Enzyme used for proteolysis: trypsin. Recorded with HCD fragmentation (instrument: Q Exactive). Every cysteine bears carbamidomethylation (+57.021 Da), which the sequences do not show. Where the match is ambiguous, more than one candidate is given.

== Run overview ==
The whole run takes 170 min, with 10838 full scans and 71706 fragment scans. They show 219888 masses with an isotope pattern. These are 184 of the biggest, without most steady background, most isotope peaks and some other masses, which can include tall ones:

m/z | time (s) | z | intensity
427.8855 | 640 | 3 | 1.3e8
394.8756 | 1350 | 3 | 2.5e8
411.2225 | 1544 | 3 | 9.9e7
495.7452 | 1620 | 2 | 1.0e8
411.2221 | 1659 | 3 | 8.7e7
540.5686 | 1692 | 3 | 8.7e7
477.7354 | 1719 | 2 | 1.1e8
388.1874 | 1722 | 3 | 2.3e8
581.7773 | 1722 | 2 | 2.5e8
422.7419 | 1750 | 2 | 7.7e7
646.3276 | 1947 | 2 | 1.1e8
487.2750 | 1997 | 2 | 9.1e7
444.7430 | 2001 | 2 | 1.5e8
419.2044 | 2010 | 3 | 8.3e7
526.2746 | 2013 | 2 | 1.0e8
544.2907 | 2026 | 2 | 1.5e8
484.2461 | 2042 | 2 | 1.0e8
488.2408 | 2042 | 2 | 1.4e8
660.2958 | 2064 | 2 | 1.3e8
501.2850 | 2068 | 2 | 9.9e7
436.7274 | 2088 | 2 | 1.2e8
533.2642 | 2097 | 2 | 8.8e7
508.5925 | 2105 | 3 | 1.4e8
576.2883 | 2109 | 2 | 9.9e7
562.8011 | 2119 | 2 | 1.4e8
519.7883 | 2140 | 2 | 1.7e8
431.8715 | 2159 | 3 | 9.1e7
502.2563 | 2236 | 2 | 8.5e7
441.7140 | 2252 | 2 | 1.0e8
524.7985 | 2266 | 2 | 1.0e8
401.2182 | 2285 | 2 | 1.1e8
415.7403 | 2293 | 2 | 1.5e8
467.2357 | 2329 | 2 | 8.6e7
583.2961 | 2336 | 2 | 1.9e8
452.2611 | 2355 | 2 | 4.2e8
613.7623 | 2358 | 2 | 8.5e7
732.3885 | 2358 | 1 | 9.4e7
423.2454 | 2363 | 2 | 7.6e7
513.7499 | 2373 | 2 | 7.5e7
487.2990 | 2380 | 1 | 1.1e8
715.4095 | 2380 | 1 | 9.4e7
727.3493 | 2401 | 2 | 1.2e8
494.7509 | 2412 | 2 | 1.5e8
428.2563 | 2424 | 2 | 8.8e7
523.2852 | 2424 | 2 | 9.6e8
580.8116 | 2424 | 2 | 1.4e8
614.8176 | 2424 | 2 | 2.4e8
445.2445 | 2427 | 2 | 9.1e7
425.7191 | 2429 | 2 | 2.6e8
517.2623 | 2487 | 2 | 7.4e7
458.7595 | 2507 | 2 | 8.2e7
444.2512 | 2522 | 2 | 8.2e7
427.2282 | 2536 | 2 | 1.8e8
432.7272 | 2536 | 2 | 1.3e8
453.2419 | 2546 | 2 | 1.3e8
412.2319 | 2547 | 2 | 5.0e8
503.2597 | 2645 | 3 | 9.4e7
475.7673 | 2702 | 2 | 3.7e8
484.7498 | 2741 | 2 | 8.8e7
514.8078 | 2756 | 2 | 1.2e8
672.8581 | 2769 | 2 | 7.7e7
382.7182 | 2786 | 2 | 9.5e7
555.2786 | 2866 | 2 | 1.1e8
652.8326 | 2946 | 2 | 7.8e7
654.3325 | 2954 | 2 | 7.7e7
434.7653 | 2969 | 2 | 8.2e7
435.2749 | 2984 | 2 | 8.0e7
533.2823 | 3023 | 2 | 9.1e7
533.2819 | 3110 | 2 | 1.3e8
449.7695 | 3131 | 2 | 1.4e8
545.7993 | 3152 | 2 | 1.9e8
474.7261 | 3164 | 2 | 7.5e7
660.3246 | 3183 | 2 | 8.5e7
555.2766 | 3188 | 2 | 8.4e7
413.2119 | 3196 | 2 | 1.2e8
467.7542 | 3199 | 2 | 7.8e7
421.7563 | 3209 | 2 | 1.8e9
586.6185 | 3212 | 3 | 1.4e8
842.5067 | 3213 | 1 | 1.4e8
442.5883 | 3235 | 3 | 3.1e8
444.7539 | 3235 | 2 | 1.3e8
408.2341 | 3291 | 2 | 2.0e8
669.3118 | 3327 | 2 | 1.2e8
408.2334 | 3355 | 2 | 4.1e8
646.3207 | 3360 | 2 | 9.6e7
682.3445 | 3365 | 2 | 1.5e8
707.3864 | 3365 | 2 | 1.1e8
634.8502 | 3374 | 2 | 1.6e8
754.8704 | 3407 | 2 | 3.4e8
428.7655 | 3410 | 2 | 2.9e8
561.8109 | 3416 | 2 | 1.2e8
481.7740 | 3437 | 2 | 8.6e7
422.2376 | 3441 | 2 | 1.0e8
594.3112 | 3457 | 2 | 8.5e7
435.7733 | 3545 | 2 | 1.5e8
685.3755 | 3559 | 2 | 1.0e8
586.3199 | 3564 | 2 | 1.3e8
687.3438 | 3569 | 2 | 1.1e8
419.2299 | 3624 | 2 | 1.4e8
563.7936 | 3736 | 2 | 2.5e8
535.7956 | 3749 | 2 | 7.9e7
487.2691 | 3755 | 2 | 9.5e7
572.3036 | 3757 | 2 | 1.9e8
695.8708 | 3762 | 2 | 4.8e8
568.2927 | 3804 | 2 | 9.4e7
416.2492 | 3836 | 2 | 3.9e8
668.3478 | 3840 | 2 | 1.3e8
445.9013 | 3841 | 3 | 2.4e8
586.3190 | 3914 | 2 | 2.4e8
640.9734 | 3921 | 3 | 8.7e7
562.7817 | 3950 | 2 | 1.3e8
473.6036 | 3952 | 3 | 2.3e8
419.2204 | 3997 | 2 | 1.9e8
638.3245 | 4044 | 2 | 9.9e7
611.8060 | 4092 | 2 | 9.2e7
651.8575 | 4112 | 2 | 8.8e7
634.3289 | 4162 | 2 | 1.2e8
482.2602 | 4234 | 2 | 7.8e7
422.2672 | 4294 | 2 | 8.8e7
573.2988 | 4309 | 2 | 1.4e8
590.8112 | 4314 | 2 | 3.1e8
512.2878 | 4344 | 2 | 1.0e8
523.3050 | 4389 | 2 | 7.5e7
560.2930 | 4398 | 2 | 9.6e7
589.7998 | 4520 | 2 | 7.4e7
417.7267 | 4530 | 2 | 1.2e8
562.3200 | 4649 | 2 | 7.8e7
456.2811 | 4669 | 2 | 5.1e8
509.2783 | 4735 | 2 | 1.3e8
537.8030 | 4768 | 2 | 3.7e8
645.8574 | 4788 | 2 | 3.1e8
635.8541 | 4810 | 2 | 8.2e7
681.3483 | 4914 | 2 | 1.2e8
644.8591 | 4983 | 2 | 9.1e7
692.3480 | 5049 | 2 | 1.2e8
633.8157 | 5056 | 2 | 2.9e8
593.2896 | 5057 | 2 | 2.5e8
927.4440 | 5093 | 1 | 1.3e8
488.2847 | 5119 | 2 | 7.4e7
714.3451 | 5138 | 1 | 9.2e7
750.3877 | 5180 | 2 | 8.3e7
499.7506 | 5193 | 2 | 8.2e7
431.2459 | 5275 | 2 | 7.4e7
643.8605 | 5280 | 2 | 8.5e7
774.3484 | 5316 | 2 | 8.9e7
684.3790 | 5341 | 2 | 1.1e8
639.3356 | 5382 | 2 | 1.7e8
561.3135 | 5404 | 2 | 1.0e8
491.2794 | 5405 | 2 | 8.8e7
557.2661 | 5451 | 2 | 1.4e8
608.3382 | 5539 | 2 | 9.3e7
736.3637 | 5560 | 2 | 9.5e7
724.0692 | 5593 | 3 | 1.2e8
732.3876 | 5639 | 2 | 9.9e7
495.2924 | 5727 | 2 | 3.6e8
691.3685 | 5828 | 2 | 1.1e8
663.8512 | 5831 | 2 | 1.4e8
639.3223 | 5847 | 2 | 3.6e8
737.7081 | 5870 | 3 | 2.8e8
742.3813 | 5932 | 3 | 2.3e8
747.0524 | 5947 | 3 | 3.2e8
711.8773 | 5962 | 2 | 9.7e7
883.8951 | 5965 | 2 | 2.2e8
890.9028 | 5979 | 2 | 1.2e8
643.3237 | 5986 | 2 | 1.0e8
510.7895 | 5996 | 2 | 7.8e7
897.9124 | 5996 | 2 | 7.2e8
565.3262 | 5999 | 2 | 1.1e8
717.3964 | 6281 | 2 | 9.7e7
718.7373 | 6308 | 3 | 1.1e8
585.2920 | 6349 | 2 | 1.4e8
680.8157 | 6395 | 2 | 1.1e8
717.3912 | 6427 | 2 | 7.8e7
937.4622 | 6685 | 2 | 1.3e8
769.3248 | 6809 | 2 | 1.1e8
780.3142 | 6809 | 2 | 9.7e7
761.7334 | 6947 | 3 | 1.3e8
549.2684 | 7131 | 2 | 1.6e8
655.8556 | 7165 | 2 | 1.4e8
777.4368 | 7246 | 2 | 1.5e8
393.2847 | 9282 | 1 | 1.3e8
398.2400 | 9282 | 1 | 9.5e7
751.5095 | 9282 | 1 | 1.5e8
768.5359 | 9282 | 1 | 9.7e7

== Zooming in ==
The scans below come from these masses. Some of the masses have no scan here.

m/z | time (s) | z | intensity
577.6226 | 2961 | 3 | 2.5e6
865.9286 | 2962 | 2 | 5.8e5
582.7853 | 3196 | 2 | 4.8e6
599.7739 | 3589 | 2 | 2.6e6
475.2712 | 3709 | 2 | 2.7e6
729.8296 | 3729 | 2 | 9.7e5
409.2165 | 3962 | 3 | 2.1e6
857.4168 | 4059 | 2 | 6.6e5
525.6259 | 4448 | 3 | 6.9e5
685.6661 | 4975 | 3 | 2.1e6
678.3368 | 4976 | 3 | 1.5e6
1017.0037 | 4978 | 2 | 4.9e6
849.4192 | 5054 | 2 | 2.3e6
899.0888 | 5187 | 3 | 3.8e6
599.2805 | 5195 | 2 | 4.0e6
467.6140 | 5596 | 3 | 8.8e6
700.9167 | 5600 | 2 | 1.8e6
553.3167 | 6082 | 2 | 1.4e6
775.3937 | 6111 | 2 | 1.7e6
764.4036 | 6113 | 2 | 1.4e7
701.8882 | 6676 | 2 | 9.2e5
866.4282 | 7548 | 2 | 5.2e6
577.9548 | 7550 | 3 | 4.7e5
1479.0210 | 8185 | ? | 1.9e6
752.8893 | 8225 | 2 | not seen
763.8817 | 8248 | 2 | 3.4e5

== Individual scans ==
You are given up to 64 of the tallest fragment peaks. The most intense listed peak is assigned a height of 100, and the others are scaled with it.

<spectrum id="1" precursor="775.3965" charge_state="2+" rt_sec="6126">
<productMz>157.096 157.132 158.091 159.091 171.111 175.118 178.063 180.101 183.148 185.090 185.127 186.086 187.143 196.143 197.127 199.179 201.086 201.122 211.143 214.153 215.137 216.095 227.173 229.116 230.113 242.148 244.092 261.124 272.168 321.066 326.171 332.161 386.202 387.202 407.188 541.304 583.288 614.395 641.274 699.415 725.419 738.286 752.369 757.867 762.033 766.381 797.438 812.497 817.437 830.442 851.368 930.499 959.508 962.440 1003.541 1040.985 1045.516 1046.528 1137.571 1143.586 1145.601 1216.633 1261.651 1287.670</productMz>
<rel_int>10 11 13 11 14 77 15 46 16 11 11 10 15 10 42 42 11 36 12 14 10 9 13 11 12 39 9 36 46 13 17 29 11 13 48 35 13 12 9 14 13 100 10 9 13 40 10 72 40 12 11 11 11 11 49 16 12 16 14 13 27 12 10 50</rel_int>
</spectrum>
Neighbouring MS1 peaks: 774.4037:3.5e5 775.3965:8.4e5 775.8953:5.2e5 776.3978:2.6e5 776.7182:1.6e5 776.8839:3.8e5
Top candidate: GIVDSEDLPLNISR and a sodium ion in place of a proton (+21.982 Da), position not fixed by the fragments (confidence 0.40)
Interpreted peaks: y1-NH3 at 158.091, b2 at 171.111, y1 at 175.118, int. DLP at 326.171, b4 at 407.188, y6 at 699.415, b7 at 738.286, prec-H2O^2+ at 766.381, y7 at 812.497, b8 at 851.368, y10 at 1143.586

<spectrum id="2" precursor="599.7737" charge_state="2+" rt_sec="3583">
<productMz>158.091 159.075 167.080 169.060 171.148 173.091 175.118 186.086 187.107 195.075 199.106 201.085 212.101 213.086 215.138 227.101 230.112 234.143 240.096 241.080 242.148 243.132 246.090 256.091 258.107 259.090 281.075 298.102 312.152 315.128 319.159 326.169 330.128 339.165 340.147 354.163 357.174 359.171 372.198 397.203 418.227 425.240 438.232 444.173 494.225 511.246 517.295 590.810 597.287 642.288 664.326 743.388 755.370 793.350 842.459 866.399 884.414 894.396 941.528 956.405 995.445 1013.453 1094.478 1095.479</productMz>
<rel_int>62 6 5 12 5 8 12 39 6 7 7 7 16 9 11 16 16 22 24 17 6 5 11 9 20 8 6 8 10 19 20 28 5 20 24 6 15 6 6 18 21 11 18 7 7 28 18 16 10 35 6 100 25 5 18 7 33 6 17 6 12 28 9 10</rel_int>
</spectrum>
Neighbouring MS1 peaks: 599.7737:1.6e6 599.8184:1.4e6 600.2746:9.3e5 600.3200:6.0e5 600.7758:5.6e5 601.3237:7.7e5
Top candidate: NAEELMNYSK (confidence 0.99)
Interpreted peaks: a2 at 158.091, b2-NH3 at 169.060, b2 at 186.086, y2 at 234.143, b3-NH3 at 298.102, b3 at 315.128, int. AEE at 330.128, int. LMN at 359.171, y3 at 397.203, b4 at 444.173, y4-NH3 at 494.225, y4 at 511.246, y5 at 642.288, y6 at 755.370, y7-H2O at 866.399, y7 at 884.414, y8-H2O at 995.445, y8 at 1013.453

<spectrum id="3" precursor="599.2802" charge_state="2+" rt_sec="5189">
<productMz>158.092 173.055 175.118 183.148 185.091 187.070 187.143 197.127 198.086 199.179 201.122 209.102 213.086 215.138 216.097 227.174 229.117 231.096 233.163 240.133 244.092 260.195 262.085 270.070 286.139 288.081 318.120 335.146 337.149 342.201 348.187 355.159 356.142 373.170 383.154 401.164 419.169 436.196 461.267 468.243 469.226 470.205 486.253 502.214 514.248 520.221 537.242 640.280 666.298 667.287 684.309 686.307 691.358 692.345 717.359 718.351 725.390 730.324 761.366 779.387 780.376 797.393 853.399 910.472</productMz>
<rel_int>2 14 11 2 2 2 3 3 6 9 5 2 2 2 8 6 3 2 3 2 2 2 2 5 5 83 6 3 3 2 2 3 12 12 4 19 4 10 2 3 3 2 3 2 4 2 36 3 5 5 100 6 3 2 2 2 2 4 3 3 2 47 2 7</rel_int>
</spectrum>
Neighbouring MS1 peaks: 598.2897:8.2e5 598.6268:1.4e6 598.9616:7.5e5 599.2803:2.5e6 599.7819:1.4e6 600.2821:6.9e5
Top candidate: DGDLLFTTCR (confidence 0.99)
Interpreted peaks: y1-NH3 at 158.092, b2 at 173.055, y1 at 175.118, int. LL-CO at 199.179, int. DL-CO at 201.122, int. LL at 227.174, int. DL at 229.117, int. TC at 262.085, b3-H2O at 270.070, int. GDL at 286.139, b3 at 288.081, y2-NH3 at 318.120, y2 at 335.146, int. DLL at 342.201, a4 at 373.170, b4-H2O at 383.154, b4 at 401.164, y3-NH3 at 419.169, y3 at 436.196, a5 at 486.253, b5 at 514.248, y4 at 537.242, y5-H2O at 666.298, y5-NH3 at 667.287, y5 at 684.309, y6-H2O at 779.387, y6 at 797.393, y7 at 910.472

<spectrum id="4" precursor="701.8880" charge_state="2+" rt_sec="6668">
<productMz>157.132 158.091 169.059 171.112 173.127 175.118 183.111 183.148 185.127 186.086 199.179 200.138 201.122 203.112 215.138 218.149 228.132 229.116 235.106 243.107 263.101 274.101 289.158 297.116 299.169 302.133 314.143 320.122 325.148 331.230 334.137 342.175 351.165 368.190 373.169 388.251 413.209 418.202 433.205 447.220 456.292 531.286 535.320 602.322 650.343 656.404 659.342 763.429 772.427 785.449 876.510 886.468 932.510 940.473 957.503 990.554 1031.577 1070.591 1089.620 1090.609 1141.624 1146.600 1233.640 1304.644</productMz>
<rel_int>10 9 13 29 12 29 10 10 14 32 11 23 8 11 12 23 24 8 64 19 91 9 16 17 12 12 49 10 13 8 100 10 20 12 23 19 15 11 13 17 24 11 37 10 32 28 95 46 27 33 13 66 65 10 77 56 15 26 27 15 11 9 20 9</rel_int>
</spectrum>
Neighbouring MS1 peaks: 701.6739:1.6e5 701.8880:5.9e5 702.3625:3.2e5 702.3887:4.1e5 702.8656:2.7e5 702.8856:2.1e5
Top candidate: ANQVNIIDFGLAK (confidence 0.99)
Interpreted peaks: a2 at 158.091, b2-NH3 at 169.059, b2 at 186.086, y2-H2O at 200.138, y2-NH3 at 201.122, y2 at 218.149, b3-NH3 at 297.116, b3 at 314.143, int. DFG at 320.122, y3 at 331.230, int. NQV at 342.175, y4 at 388.251, b4 at 413.209, int. IDFG at 433.205, y5 at 535.320, y6 at 650.343, y7 at 763.429, y8 at 876.510, y9 at 990.554, y10 at 1089.620

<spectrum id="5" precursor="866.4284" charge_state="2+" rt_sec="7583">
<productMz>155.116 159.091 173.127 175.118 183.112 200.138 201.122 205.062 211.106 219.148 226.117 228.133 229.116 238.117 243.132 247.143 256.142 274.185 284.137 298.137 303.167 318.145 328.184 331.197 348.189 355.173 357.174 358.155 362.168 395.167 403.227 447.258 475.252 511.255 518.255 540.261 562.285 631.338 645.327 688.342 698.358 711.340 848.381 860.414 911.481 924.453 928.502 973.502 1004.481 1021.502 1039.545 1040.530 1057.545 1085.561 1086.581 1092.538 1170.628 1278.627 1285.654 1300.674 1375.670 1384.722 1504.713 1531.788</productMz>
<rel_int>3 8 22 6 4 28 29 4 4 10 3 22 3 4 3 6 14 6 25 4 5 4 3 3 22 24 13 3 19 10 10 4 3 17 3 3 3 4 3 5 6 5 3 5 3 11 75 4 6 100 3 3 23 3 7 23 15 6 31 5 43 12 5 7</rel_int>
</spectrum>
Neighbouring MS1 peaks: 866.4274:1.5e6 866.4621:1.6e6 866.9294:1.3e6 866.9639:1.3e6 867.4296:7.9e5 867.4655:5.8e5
Top candidate: NIEPWAPPEFQFTR (confidence 0.99)
Interpreted peaks: W immonium at 159.091, y1 at 175.118, a2 at 200.138, b2-NH3 at 211.106, b2 at 228.133, int. PWA at 355.173, b3 at 357.174, y8^2+ at 511.255, y11^2+ at 688.342, y5 at 698.358, b6 at 711.340, y7 at 924.453, y8-NH3 at 1004.481, y8 at 1021.502, y9 at 1092.538, y10 at 1278.627, y11 at 1375.670, y12 at 1504.713

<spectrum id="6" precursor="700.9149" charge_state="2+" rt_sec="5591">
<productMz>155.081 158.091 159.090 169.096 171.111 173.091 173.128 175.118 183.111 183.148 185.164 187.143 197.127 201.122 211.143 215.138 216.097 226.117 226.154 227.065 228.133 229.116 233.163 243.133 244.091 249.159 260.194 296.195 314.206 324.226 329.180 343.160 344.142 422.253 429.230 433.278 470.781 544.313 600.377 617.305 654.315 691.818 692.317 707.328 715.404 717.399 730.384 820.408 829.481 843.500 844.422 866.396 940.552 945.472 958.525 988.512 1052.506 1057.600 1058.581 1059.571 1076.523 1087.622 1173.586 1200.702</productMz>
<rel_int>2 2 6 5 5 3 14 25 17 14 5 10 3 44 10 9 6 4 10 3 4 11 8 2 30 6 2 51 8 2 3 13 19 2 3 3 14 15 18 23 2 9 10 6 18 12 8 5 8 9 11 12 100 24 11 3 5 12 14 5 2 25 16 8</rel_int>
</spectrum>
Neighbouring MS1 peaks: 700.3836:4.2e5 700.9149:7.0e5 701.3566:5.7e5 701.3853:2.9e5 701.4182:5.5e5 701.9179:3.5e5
Top candidate: VTIFPKDIQLAR (confidence 0.99)
Interpreted peaks: y1-NH3 at 158.091, a2 at 173.128, y1 at 175.118, b2-H2O at 183.111, int. TI-CO at 187.143, int. TI-H2O at 197.127, b2 at 201.122, int. TI at 215.138, int. PK at 226.154, int. DI at 229.116, b3-H2O at 296.195, b3 at 314.206, y7^2+ at 422.253, y8^2+ at 470.781, y9^2+ at 544.313, y5 at 600.377, y6 at 715.404, y7 at 843.500, y8 at 940.552, y9 at 1087.622, y10 at 1200.702

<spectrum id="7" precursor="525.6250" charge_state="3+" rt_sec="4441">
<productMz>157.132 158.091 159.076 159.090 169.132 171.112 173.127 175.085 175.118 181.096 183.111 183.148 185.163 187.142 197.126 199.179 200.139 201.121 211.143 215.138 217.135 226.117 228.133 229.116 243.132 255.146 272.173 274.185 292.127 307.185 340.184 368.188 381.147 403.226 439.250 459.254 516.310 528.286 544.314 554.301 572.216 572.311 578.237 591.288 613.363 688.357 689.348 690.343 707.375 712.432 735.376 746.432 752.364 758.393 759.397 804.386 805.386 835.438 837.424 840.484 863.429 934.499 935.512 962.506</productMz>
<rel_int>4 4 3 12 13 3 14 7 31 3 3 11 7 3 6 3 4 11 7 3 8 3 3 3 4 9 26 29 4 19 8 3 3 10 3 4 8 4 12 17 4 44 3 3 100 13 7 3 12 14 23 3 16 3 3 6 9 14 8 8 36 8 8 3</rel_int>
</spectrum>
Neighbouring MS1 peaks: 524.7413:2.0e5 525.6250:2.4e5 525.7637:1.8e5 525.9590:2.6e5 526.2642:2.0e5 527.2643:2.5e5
Top candidate: RIGGSTYQVPLEVR (confidence 0.99)
Interpreted peaks: y1-NH3 at 158.091, int. VP-CO at 169.132, int. IG at 171.112, y1 at 175.118, int. PL-CO at 183.148, int. VP at 197.126, int. QV-CO at 200.139, int. EV-CO at 201.121, int. PL at 211.143, int. LE-CO at 215.138, int. QV at 228.133, int. EV at 229.116, int. LE at 243.132, y2 at 274.185, int. YQ at 292.127, y5^2+ at 307.185, int. PLE at 340.184, b7^2+ at 368.188, y3 at 403.226, int. VPLE at 439.250, y4 at 516.310, a6 at 544.314, b6-H2O at 554.301, b6 at 572.311, y5 at 613.363, a7 at 707.375, y6 at 712.432, b7 at 735.376, a8 at 835.438, y7 at 840.484, b8 at 863.429, a9 at 934.499, b9 at 962.506

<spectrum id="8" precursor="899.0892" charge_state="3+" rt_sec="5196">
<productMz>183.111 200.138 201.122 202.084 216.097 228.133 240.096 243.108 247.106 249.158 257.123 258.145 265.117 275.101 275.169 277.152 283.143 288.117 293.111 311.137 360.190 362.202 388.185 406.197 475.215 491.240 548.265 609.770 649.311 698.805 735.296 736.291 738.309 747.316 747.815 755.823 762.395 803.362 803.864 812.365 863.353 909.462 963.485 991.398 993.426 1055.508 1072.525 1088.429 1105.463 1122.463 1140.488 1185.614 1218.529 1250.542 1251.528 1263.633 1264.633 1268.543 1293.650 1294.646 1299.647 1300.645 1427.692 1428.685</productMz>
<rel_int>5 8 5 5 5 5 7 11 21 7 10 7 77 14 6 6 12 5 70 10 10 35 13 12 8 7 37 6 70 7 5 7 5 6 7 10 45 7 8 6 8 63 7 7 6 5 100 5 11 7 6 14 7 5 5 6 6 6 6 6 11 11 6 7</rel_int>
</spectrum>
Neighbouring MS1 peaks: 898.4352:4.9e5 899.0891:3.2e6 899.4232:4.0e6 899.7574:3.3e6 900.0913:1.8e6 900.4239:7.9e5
Top candidate: unidentified

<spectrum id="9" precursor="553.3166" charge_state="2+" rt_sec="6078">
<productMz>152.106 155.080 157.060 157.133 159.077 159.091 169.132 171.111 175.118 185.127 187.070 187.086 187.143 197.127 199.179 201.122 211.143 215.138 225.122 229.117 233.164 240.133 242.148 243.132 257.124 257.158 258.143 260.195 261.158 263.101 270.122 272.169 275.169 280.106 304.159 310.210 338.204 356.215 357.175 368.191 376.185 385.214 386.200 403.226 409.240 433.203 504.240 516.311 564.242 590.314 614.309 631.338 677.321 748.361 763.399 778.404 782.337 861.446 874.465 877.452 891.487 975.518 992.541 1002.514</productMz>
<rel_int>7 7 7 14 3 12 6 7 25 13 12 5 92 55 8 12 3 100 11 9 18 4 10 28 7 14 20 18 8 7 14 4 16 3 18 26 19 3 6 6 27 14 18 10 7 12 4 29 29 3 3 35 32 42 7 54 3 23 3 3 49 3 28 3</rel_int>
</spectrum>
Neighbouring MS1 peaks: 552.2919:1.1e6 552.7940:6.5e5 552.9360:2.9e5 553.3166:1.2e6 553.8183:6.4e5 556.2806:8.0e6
Top candidate: ITLFDLQQK (confidence 0.99)
Interpreted peaks: a2 at 187.143, b2-H2O at 197.127, int. DL-CO at 201.122, b2 at 215.138, int. DL at 229.117, int. LF-CO at 233.164, int. LQ at 242.148, int. QQ at 257.124, y2-H2O at 257.158, y2-NH3 at 258.143, int. LF at 261.158, int. FD at 263.101, y2 at 275.169, b3-H2O at 310.210, int. DLQ at 357.175, int. LFD at 376.185, y3-H2O at 385.214, y3-NH3 at 386.200, y3 at 403.226, int. FDLQ at 504.240, y4 at 516.311, b5 at 590.314, y5-NH3 at 614.309, y5 at 631.338, y6 at 778.404, y7-NH3 at 874.465, y7 at 891.487, y8 at 992.541

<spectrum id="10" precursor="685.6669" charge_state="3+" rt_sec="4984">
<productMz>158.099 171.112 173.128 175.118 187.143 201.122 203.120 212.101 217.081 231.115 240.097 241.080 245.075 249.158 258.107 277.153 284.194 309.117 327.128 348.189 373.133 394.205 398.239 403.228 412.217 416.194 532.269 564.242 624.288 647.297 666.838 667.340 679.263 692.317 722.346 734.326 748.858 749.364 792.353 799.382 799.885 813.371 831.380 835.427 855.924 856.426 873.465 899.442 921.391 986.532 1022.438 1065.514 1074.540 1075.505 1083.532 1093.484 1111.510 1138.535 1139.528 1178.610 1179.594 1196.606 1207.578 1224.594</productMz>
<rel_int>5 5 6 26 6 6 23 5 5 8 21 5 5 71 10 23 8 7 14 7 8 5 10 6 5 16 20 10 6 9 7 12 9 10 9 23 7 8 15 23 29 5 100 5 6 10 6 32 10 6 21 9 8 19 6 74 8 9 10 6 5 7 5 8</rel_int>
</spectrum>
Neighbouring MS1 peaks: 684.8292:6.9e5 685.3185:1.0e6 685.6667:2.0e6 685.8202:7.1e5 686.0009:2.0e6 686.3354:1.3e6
Top candidate: not identified

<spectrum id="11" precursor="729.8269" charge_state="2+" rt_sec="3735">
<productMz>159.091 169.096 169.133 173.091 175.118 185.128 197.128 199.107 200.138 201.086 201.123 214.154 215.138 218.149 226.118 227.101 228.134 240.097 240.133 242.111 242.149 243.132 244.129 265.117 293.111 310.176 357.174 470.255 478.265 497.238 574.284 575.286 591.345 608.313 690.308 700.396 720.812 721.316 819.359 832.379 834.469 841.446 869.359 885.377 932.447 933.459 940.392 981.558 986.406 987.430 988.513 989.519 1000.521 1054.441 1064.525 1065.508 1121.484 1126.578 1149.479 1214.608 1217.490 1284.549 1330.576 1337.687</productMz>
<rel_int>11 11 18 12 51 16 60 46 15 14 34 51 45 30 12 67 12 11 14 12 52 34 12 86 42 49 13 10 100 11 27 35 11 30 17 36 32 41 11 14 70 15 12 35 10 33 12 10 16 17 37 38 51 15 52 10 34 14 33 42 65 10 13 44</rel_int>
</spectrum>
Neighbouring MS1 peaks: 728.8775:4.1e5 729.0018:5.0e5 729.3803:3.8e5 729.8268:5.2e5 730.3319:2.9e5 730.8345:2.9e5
Top candidate: QLYNASADTYYK, carrying a sodium ion in place of a proton (+21.982 Da) at an undetermined site (confidence 0.90)
Interpreted peaks: a2 at 214.154, b2 at 242.149, y2 at 310.176, y4 at 574.284, prec-H2O^2+ at 720.812, prec-NH3^2+ at 721.316, y7 at 869.359, b8 at 885.377, y8 at 940.392, b9 at 986.406, y9 at 1054.441, a10 at 1121.484, b10 at 1149.479, y10 at 1217.490, y11 at 1330.576

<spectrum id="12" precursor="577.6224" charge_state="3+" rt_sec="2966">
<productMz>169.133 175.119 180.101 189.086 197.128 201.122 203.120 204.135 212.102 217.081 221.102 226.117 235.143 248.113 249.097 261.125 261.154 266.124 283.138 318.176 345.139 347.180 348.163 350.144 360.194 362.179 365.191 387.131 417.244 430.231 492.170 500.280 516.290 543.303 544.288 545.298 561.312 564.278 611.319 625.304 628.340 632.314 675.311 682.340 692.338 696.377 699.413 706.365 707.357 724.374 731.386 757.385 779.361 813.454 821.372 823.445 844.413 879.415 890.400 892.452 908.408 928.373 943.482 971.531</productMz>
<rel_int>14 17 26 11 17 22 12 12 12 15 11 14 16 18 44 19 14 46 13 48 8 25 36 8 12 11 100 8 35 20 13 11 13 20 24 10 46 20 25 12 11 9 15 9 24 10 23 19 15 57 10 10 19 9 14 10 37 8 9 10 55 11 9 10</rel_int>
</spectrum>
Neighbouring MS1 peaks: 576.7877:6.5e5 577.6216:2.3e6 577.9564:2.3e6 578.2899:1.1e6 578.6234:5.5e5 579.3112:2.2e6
Top candidate: QHVPVYVSEQM(ox)VGNK (confidence 0.99)
Interpreted peaks: int. VP-CO at 169.133, int. SE-CO at 189.086, int. VP at 197.128, int. SE at 217.081, b2-H2O at 248.113, b2-NH3 at 249.097, y2 at 261.154, b2 at 266.124, y3 at 318.176, int. SEQ at 345.139, b3-H2O at 347.180, b3-NH3 at 348.163, b3 at 365.191, y4 at 417.244, int. SEQM(ox) at 492.170, y5-CH4SO at 500.280, b5-H2O at 543.303, b5-NH3 at 544.288, b5 at 561.312, y5 at 564.278, y6-CH4SO at 628.340, y6-NH3 at 675.311, y6 at 692.338, a6 at 696.377, b6-H2O at 706.365, b6 at 724.374, y7-CH4SO at 757.385, y7 at 821.372, b7 at 823.445, y8-CH4SO at 844.413, y8-H2O at 890.400, y8 at 908.408, y9-CH4SO at 943.482

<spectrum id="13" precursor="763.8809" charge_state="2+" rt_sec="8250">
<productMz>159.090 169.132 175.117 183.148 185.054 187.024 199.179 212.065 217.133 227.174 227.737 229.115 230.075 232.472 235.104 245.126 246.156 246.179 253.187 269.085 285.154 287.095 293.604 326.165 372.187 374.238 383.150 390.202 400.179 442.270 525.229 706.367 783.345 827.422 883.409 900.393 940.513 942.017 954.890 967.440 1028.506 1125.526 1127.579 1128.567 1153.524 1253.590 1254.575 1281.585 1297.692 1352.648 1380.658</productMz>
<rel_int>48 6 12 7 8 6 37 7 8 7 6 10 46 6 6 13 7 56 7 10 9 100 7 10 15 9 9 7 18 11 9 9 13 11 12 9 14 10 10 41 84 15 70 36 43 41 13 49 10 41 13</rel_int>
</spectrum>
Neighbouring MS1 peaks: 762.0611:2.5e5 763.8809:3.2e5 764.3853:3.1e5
Top candidate: DNGLVGFELWQVK + a sodium ion in place of a proton (+21.982 Da) (site open) (confidence 0.90)
Interpreted peaks: W immonium at 159.090, b2-H2O at 212.065, b2 at 230.075, y2 at 246.179, b3-H2O at 269.085, int. NGL at 285.154, b3 at 287.095, a4 at 372.187, y3 at 374.238, b4-NH3 at 383.150, b4 at 400.179, y12^2+ at 706.367, b9 at 967.440, y8 at 1028.506, a10 at 1125.526, y9 at 1127.579, b10 at 1153.524, a11 at 1253.590, b11 at 1281.585, y11 at 1297.692, a12 at 1352.648, b12 at 1380.658

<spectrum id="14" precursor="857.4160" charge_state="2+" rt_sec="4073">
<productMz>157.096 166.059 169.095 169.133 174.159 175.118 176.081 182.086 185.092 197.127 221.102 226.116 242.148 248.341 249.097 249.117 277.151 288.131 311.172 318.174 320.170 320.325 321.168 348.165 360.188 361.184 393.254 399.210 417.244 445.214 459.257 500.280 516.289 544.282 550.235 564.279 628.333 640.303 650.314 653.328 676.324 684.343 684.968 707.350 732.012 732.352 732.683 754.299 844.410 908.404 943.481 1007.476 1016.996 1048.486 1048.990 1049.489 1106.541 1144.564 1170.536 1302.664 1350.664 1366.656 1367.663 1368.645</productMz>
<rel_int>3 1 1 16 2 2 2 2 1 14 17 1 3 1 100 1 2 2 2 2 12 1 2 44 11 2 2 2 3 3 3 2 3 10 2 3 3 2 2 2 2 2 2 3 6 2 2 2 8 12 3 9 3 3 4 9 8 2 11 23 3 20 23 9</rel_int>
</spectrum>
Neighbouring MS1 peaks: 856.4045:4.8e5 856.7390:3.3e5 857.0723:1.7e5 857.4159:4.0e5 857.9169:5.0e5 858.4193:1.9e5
Relative to scan 12, this peptide measures about 17.03 Da lighter. Recurring here: scan 12's y3, y4, y5 and y8. Shifted by that mass: that scan's b2 to 249.097, b3 to 348.165, b5 to 544.282, b6 to 707.350.
Top candidate: (pyro)-QHVPVYVSEQM(ox)VGNK (confidence 0.99)
Interpreted peaks: int. VG at 157.096, int. VP-CO at 169.133, int. VP at 197.127, a2 at 221.102, b2 at 249.097, y3 at 318.174, a3 at 320.170, b3 at 348.165, int. PVY at 360.188, y4 at 417.244, b4 at 445.214, int. VPVY at 459.257, y5-CH4SO at 500.280, a5 at 516.289, b5 at 544.282, y5 at 564.279, y6-CH4SO at 628.333, b6 at 707.350, y8-CH4SO at 844.410, y8 at 908.404, y9-CH4SO at 943.481, y9 at 1007.476, y10-CH4SO at 1106.541, y10 at 1170.536, y12-CH4SO at 1302.664, y12 at 1366.656, y12 isotope at 1367.663

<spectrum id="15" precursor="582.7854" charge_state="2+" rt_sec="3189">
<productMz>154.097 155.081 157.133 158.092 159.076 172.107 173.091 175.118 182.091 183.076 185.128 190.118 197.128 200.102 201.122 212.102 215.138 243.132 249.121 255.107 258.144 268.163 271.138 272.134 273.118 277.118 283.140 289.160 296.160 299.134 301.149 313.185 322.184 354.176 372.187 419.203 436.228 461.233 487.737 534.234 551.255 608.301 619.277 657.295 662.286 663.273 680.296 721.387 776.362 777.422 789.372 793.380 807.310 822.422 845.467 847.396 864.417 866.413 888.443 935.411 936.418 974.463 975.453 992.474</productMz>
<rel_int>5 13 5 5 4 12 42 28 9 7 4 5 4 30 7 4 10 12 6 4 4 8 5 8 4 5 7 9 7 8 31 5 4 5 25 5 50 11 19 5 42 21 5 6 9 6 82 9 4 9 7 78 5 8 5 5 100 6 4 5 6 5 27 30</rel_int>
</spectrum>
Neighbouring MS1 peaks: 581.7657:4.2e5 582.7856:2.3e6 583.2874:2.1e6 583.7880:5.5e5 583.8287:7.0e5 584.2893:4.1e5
Top candidate: TAQAIEDFNR (confidence 0.99)
Interpreted peaks: b2-H2O at 155.081, int. AI-CO at 157.133, y1-NH3 at 158.092, int. AQ-CO at 172.107, b2 at 173.091, y1 at 175.118, int. AI at 185.128, int. AQ at 200.102, int. IE-CO at 215.138, int. IE at 243.132, int. AQA at 271.138, y2-NH3 at 272.134, b3-H2O at 283.140, y2 at 289.160, b3 at 301.149, int. QAI at 313.185, b4-H2O at 354.176, b4 at 372.187, y3-NH3 at 419.203, y3 at 436.228, y8-H2O^2+ at 487.737, y4 at 551.255, y5-H2O at 662.286, y5-NH3 at 663.273, y5 at 680.296, y6 at 793.380, y7-NH3 at 847.396, y7 at 864.417, y8-H2O at 974.463, y8-NH3 at 975.453, y8 at 992.474

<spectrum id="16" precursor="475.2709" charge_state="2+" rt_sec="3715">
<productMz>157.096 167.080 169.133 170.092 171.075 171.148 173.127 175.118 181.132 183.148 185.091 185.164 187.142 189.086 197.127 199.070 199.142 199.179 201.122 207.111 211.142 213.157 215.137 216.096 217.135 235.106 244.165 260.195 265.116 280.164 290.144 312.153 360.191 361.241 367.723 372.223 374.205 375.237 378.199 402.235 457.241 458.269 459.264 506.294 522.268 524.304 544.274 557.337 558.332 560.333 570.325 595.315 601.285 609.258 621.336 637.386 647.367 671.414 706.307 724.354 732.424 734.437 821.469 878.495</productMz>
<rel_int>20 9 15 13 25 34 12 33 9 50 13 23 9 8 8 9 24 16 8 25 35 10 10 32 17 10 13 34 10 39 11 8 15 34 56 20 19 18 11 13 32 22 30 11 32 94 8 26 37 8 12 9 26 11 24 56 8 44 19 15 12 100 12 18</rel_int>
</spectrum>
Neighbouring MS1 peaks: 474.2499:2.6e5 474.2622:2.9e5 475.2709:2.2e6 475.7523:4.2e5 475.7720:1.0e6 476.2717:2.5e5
Top candidate: AGSPLYTIK (confidence 0.99)
Interpreted peaks: b3 at 216.096, y2 at 260.195, int. LYT-H2O at 360.191, y3 at 361.241, y6^2+ at 367.723, int. PLY at 374.205, int. LYT at 378.199, y7-H2O^2+ at 402.235, y4-H2O at 506.294, y4 at 524.304, y5 at 637.386, y6 at 734.437, y7 at 821.469, y8 at 878.495

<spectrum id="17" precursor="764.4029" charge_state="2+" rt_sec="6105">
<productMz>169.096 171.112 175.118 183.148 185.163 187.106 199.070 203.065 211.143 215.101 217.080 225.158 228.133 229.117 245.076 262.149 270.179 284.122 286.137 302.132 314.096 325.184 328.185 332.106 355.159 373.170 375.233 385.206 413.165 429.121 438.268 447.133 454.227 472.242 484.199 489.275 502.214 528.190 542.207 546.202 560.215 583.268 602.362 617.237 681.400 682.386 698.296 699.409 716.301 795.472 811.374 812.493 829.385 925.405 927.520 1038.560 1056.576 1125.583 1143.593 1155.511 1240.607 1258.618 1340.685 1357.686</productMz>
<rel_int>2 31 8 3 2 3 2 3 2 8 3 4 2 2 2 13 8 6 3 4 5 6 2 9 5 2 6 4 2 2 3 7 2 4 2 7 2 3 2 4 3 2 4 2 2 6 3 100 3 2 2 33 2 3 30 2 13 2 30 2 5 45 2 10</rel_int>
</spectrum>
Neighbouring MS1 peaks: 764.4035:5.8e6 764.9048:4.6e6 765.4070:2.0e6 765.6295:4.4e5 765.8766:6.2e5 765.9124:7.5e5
Top candidate: GIVDSEDLPLNISR (confidence 0.99)
Interpreted peaks: b2 at 171.112, y1 at 175.118, int. LP-CO at 183.148, int. VD-CO at 187.106, int. SE-H2O at 199.070, int. DS at 203.065, int. LP at 211.143, int. VD at 215.101, int. SE at 217.080, int. LN at 228.133, int. DL at 229.117, int. ED at 245.076, y2 at 262.149, b3 at 270.179, int. VDS-H2O at 284.122, int. VDS at 302.132, int. DSE-H2O at 314.096, int. PLN at 325.184, int. IVD at 328.185, int. DSE at 332.106, y3 at 375.233, b4 at 385.206, int. LPLN at 438.268, int. DSED at 447.133, b5-H2O at 454.227, y4 at 489.275, b6-H2O at 583.268, y5 at 602.362, y6-H2O at 681.400, y6-NH3 at 682.386, b7-H2O at 698.296, y6 at 699.409, b7 at 716.301, y7-NH3 at 795.472, b8-H2O at 811.374, y7 at 812.493, b8 at 829.385, y8 at 927.520, y9-H2O at 1038.560, y10-H2O at 1125.583, y10 at 1143.593, y11-H2O at 1240.607, y11 at 1258.618, y12 at 1357.686

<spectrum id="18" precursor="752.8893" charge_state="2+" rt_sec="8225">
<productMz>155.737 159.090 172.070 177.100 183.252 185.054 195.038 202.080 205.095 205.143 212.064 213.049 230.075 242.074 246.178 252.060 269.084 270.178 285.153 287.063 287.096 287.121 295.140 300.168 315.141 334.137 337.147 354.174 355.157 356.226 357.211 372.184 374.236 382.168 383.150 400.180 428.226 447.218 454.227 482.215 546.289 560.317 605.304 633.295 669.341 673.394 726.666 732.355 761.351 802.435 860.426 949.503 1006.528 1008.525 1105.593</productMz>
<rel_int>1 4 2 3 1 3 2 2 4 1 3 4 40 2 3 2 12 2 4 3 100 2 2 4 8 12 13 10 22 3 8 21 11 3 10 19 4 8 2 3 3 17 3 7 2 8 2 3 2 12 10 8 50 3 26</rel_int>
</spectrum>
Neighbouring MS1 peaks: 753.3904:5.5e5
Compared with scan 13, this peptide measures about 21.98 Da lighter. The peaks in common include that scan's b2, b3, b4, y2 and y3. Moved by the same mass: that scan's y8 to 1006.528, y9 to 1105.593.
Top candidate: DNGLVGFELWQVK (confidence 0.90)
Interpreted peaks: W immonium at 159.090, int. NG at 172.070, int. GF-CO at 177.100, a2 at 202.080, int. GF at 205.095, b2-H2O at 212.064, b2-NH3 at 213.049, b2 at 230.075, y2 at 246.178, b3-H2O at 269.084, int. GLV at 270.178, int. NGL at 285.153, b3 at 287.096, int. LW at 300.168, int. WQ at 315.141, int. GFE at 334.137, y3-H2O at 356.226, y3-NH3 at 357.211, a4 at 372.184, y3 at 374.236, b4-H2O at 382.168, b4-NH3 at 383.150, b4 at 400.180, int. LWQ at 428.226, int. GFEL at 447.218, b5-NH3 at 482.215, y4 at 560.317, y5 at 673.394, y6 at 802.435, y7 at 949.503, y8 at 1006.528, y9 at 1105.593

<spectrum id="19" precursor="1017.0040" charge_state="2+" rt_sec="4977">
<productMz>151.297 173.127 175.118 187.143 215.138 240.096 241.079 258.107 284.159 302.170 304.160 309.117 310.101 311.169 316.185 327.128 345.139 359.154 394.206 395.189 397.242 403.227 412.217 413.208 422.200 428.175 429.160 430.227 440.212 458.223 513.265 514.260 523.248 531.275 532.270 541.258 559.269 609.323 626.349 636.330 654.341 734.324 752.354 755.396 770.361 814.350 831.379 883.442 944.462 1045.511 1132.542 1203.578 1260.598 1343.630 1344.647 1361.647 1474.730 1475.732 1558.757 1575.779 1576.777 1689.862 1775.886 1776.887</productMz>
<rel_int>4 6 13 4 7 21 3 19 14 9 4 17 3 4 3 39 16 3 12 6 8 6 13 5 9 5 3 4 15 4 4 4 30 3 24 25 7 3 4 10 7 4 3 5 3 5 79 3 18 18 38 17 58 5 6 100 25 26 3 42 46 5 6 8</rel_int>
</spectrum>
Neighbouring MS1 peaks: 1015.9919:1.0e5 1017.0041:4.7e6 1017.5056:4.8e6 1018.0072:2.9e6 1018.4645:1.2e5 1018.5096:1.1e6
Top candidate: EQSITITGASTLPSDEVER (confidence 0.99)
Interpreted peaks: y1 at 175.118, int. IT-CO at 187.143, int. IT at 215.138, b2-H2O at 240.096, b2-NH3 at 241.079, b2 at 258.107, int. SIT-H2O at 284.159, int. SIT at 302.170, y2 at 304.160, int. TIT at 316.185, b3-H2O at 327.128, b3 at 345.139, y3 at 403.227, int. PSDE at 429.160, a4 at 430.227, b4-H2O at 440.212, b4 at 458.223, y4-H2O at 514.260, a5 at 531.275, y4 at 532.270, b5-H2O at 541.258, b5 at 559.269, b6-H2O at 654.341, y6 at 734.324, b7-H2O at 755.396, y7-NH3 at 814.350, y7 at 831.379, b9-H2O at 883.442, y8 at 944.462, y9 at 1045.511, y10 at 1132.542, y11 at 1203.578, y12 at 1260.598, y13-H2O at 1343.630, y13 at 1361.647, y14 at 1474.730, y14 isotope at 1475.732, y15-NH3 at 1558.757, y15 at 1575.779, y15 isotope at 1576.777, y17 at 1775.886, y17 isotope at 1776.887

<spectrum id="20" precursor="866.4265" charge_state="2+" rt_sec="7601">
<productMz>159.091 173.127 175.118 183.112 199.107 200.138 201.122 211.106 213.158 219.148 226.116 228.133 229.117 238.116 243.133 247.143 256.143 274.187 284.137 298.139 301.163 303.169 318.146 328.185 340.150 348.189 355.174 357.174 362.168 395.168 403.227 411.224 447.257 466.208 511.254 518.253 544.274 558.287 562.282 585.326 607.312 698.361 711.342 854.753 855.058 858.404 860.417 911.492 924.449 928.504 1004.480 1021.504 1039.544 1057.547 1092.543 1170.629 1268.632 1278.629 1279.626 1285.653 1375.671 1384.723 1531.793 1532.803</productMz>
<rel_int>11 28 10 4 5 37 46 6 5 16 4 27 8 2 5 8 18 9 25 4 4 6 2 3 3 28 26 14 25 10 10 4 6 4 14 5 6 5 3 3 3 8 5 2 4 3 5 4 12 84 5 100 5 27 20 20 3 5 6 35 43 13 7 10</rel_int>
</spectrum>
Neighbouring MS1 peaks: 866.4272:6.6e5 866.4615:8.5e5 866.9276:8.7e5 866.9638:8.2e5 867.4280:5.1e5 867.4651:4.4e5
Same precursor as scan 5 and at about the same time. Recurring here: that scan's y1, y5, y7, y8, y8^2+, y9, y10 and y11.
Top candidate: NIEPWAPPEFQFTR (confidence 0.99)
Interpreted peaks: W immonium at 159.091, y1 at 175.118, a2 at 200.138, b2-NH3 at 211.106, b2 at 228.133, b3-NH3 at 340.150, int. PWA at 355.174, b3 at 357.174, y8^2+ at 511.254, y5 at 698.361, b6 at 711.342, y7 at 924.449, y8-NH3 at 1004.480, y8 at 1021.504, y9 at 1092.543, y10 at 1278.629, y10 isotope at 1279.626, y11 at 1375.671

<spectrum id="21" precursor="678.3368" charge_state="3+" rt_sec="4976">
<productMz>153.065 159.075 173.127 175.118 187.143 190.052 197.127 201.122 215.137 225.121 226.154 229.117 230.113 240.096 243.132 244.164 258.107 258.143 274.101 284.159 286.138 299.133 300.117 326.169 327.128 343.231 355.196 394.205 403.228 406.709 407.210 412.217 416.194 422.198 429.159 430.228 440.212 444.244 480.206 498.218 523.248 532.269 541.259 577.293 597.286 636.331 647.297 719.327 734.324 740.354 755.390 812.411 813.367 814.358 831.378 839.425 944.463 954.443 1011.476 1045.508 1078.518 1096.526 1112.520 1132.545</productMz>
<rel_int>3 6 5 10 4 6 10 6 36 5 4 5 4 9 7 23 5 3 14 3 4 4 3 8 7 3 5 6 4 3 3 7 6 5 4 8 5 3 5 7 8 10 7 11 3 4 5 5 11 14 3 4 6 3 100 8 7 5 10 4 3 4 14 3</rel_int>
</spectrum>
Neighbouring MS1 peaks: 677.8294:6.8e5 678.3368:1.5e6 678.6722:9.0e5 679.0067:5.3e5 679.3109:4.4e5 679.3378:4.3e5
Same neutral mass as scan 19, at another charge and at about the same time. The peaks in common include scan 19's y1, y3, y4, y6, y7, y8, y9 and y10.
Top candidate: EQSITITGASTLPSDEVER (confidence 0.99)
Interpreted peaks: int. TG at 159.075, int. SI-CO at 173.127, y1 at 175.118, int. IT-CO at 187.143, int. IT-H2O at 197.127, int. SI at 201.122, int. IT at 215.137, int. EV at 229.117, a2 at 230.113, b2-H2O at 240.096, b2 at 258.107, int. PSD at 300.117, b3-H2O at 327.128, y3 at 403.228, y7^2+ at 416.194, int. PSDE at 429.159, int. QSIT at 430.228, b4-H2O at 440.212, y4 at 532.269, b5-H2O at 541.259, y5 at 647.297, y6 at 734.324, b7-H2O at 755.390, b8-H2O at 812.411, y7-H2O at 813.367, y7-NH3 at 814.358, y7 at 831.378, y8 at 944.463, y9 at 1045.508, y10 at 1132.545

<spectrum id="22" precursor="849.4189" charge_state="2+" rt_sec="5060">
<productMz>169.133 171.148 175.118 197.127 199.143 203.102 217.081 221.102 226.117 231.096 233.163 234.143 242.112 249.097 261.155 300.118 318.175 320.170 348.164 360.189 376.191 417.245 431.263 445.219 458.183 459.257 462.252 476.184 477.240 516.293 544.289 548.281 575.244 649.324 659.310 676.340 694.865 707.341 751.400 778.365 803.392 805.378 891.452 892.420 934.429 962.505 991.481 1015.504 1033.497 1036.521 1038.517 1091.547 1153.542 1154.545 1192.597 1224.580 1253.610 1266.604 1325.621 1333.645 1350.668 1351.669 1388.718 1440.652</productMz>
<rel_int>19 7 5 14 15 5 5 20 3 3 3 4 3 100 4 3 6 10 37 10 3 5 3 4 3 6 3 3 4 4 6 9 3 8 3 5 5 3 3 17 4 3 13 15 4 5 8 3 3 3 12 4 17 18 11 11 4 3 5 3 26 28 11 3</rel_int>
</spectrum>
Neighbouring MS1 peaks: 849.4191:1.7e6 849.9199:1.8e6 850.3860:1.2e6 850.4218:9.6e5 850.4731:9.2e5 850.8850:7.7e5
Relative to scan 14, the neutral mass is about 15.99 Da lighter. Recurring here: that scan's b2, b3, b4, b5, b6, y3 and y4. Moved by the same mass: that scan's y5 to 548.281, y8 to 892.420, y9 to 991.481, y10 to 1154.545, y12 to 1350.668.
Top candidate: (pyro)-QHVPVYVSEQMVGNK (confidence 0.99)
Interpreted peaks: int. VP-CO at 169.133, int. VP at 197.127, int. SE at 217.081, a2 at 221.102, b2 at 249.097, y2 at 261.155, y3 at 318.175, a3 at 320.170, b3 at 348.164, int. PVY at 360.189, y4 at 417.245, b4 at 445.219, int. VPVY at 459.257, a5 at 516.293, b5 at 544.289, y5 at 548.281, y6-NH3 at 659.310, y6 at 676.340, b6 at 707.341, y7 at 805.378, y8 at 892.420, y9 at 991.481, y10 at 1154.545, y11 at 1253.610, y12-NH3 at 1333.645, y12 at 1350.668, y12 isotope at 1351.669

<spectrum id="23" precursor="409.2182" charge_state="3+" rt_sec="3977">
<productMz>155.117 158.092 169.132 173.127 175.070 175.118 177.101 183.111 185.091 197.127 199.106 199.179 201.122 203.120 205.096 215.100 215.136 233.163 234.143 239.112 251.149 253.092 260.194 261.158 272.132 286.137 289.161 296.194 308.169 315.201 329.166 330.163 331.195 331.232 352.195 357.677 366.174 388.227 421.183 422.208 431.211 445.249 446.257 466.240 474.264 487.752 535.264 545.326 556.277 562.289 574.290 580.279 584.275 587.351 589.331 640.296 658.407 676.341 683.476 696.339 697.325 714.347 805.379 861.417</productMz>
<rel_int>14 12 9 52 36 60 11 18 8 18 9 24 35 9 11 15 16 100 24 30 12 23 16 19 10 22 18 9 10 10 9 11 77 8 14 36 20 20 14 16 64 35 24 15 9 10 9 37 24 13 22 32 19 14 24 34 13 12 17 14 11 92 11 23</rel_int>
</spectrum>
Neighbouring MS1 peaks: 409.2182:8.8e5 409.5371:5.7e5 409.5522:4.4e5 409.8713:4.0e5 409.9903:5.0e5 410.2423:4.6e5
Top candidate: DSIDHITIPSK (confidence 0.30)
Interpreted peaks: a2 at 175.070, y2 at 234.143, y3 at 331.195, b9-H2O^2+ at 487.752, y5 at 545.326, y6 at 658.407

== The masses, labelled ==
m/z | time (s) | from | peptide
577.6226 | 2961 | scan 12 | QHVPVYVSEQM(ox)VGNK
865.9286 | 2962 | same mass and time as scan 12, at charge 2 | QHVPVYVSEQM(ox)VGNK
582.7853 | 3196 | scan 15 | TAQAIEDFNR
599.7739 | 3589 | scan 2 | NAEELMNYSK
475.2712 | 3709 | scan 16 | AGSPLYTIK
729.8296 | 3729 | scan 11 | QLYNASADTYYK and a sodium ion in place of a proton (+21.982 Da), position not fixed by the fragments
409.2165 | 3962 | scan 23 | DSIDHITIPSK (only a guess)
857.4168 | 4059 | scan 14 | (pyro)-QHVPVYVSEQM(ox)VGNK
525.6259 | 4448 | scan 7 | RIGGSTYQVPLEVR
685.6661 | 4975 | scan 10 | unlabelled
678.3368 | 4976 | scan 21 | EQSITITGASTLPSDEVER
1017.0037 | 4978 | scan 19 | EQSITITGASTLPSDEVER
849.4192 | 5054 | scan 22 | (pyro)-QHVPVYVSEQMVGNK
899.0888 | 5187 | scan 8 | unlabelled
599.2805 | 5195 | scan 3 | DGDLLFTTCR
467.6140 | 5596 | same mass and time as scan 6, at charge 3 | VTIFPKDIQLAR
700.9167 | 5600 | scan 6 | VTIFPKDIQLAR
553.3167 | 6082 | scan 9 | ITLFDLQQK
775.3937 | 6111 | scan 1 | GIVDSEDLPLNISR plus a sodium ion in place of a proton (+21.982 Da), site not determined (only a guess)
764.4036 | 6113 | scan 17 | GIVDSEDLPLNISR
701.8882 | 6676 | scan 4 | ANQVNIIDFGLAK
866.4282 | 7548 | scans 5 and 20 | NIEPWAPPEFQFTR
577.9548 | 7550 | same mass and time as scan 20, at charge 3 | NIEPWAPPEFQFTR
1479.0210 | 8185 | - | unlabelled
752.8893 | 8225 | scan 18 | DNGLVGFELWQVK
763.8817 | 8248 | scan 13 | DNGLVGFELWQVK with a sodium ion in place of a proton (+21.982 Da); the site is not settled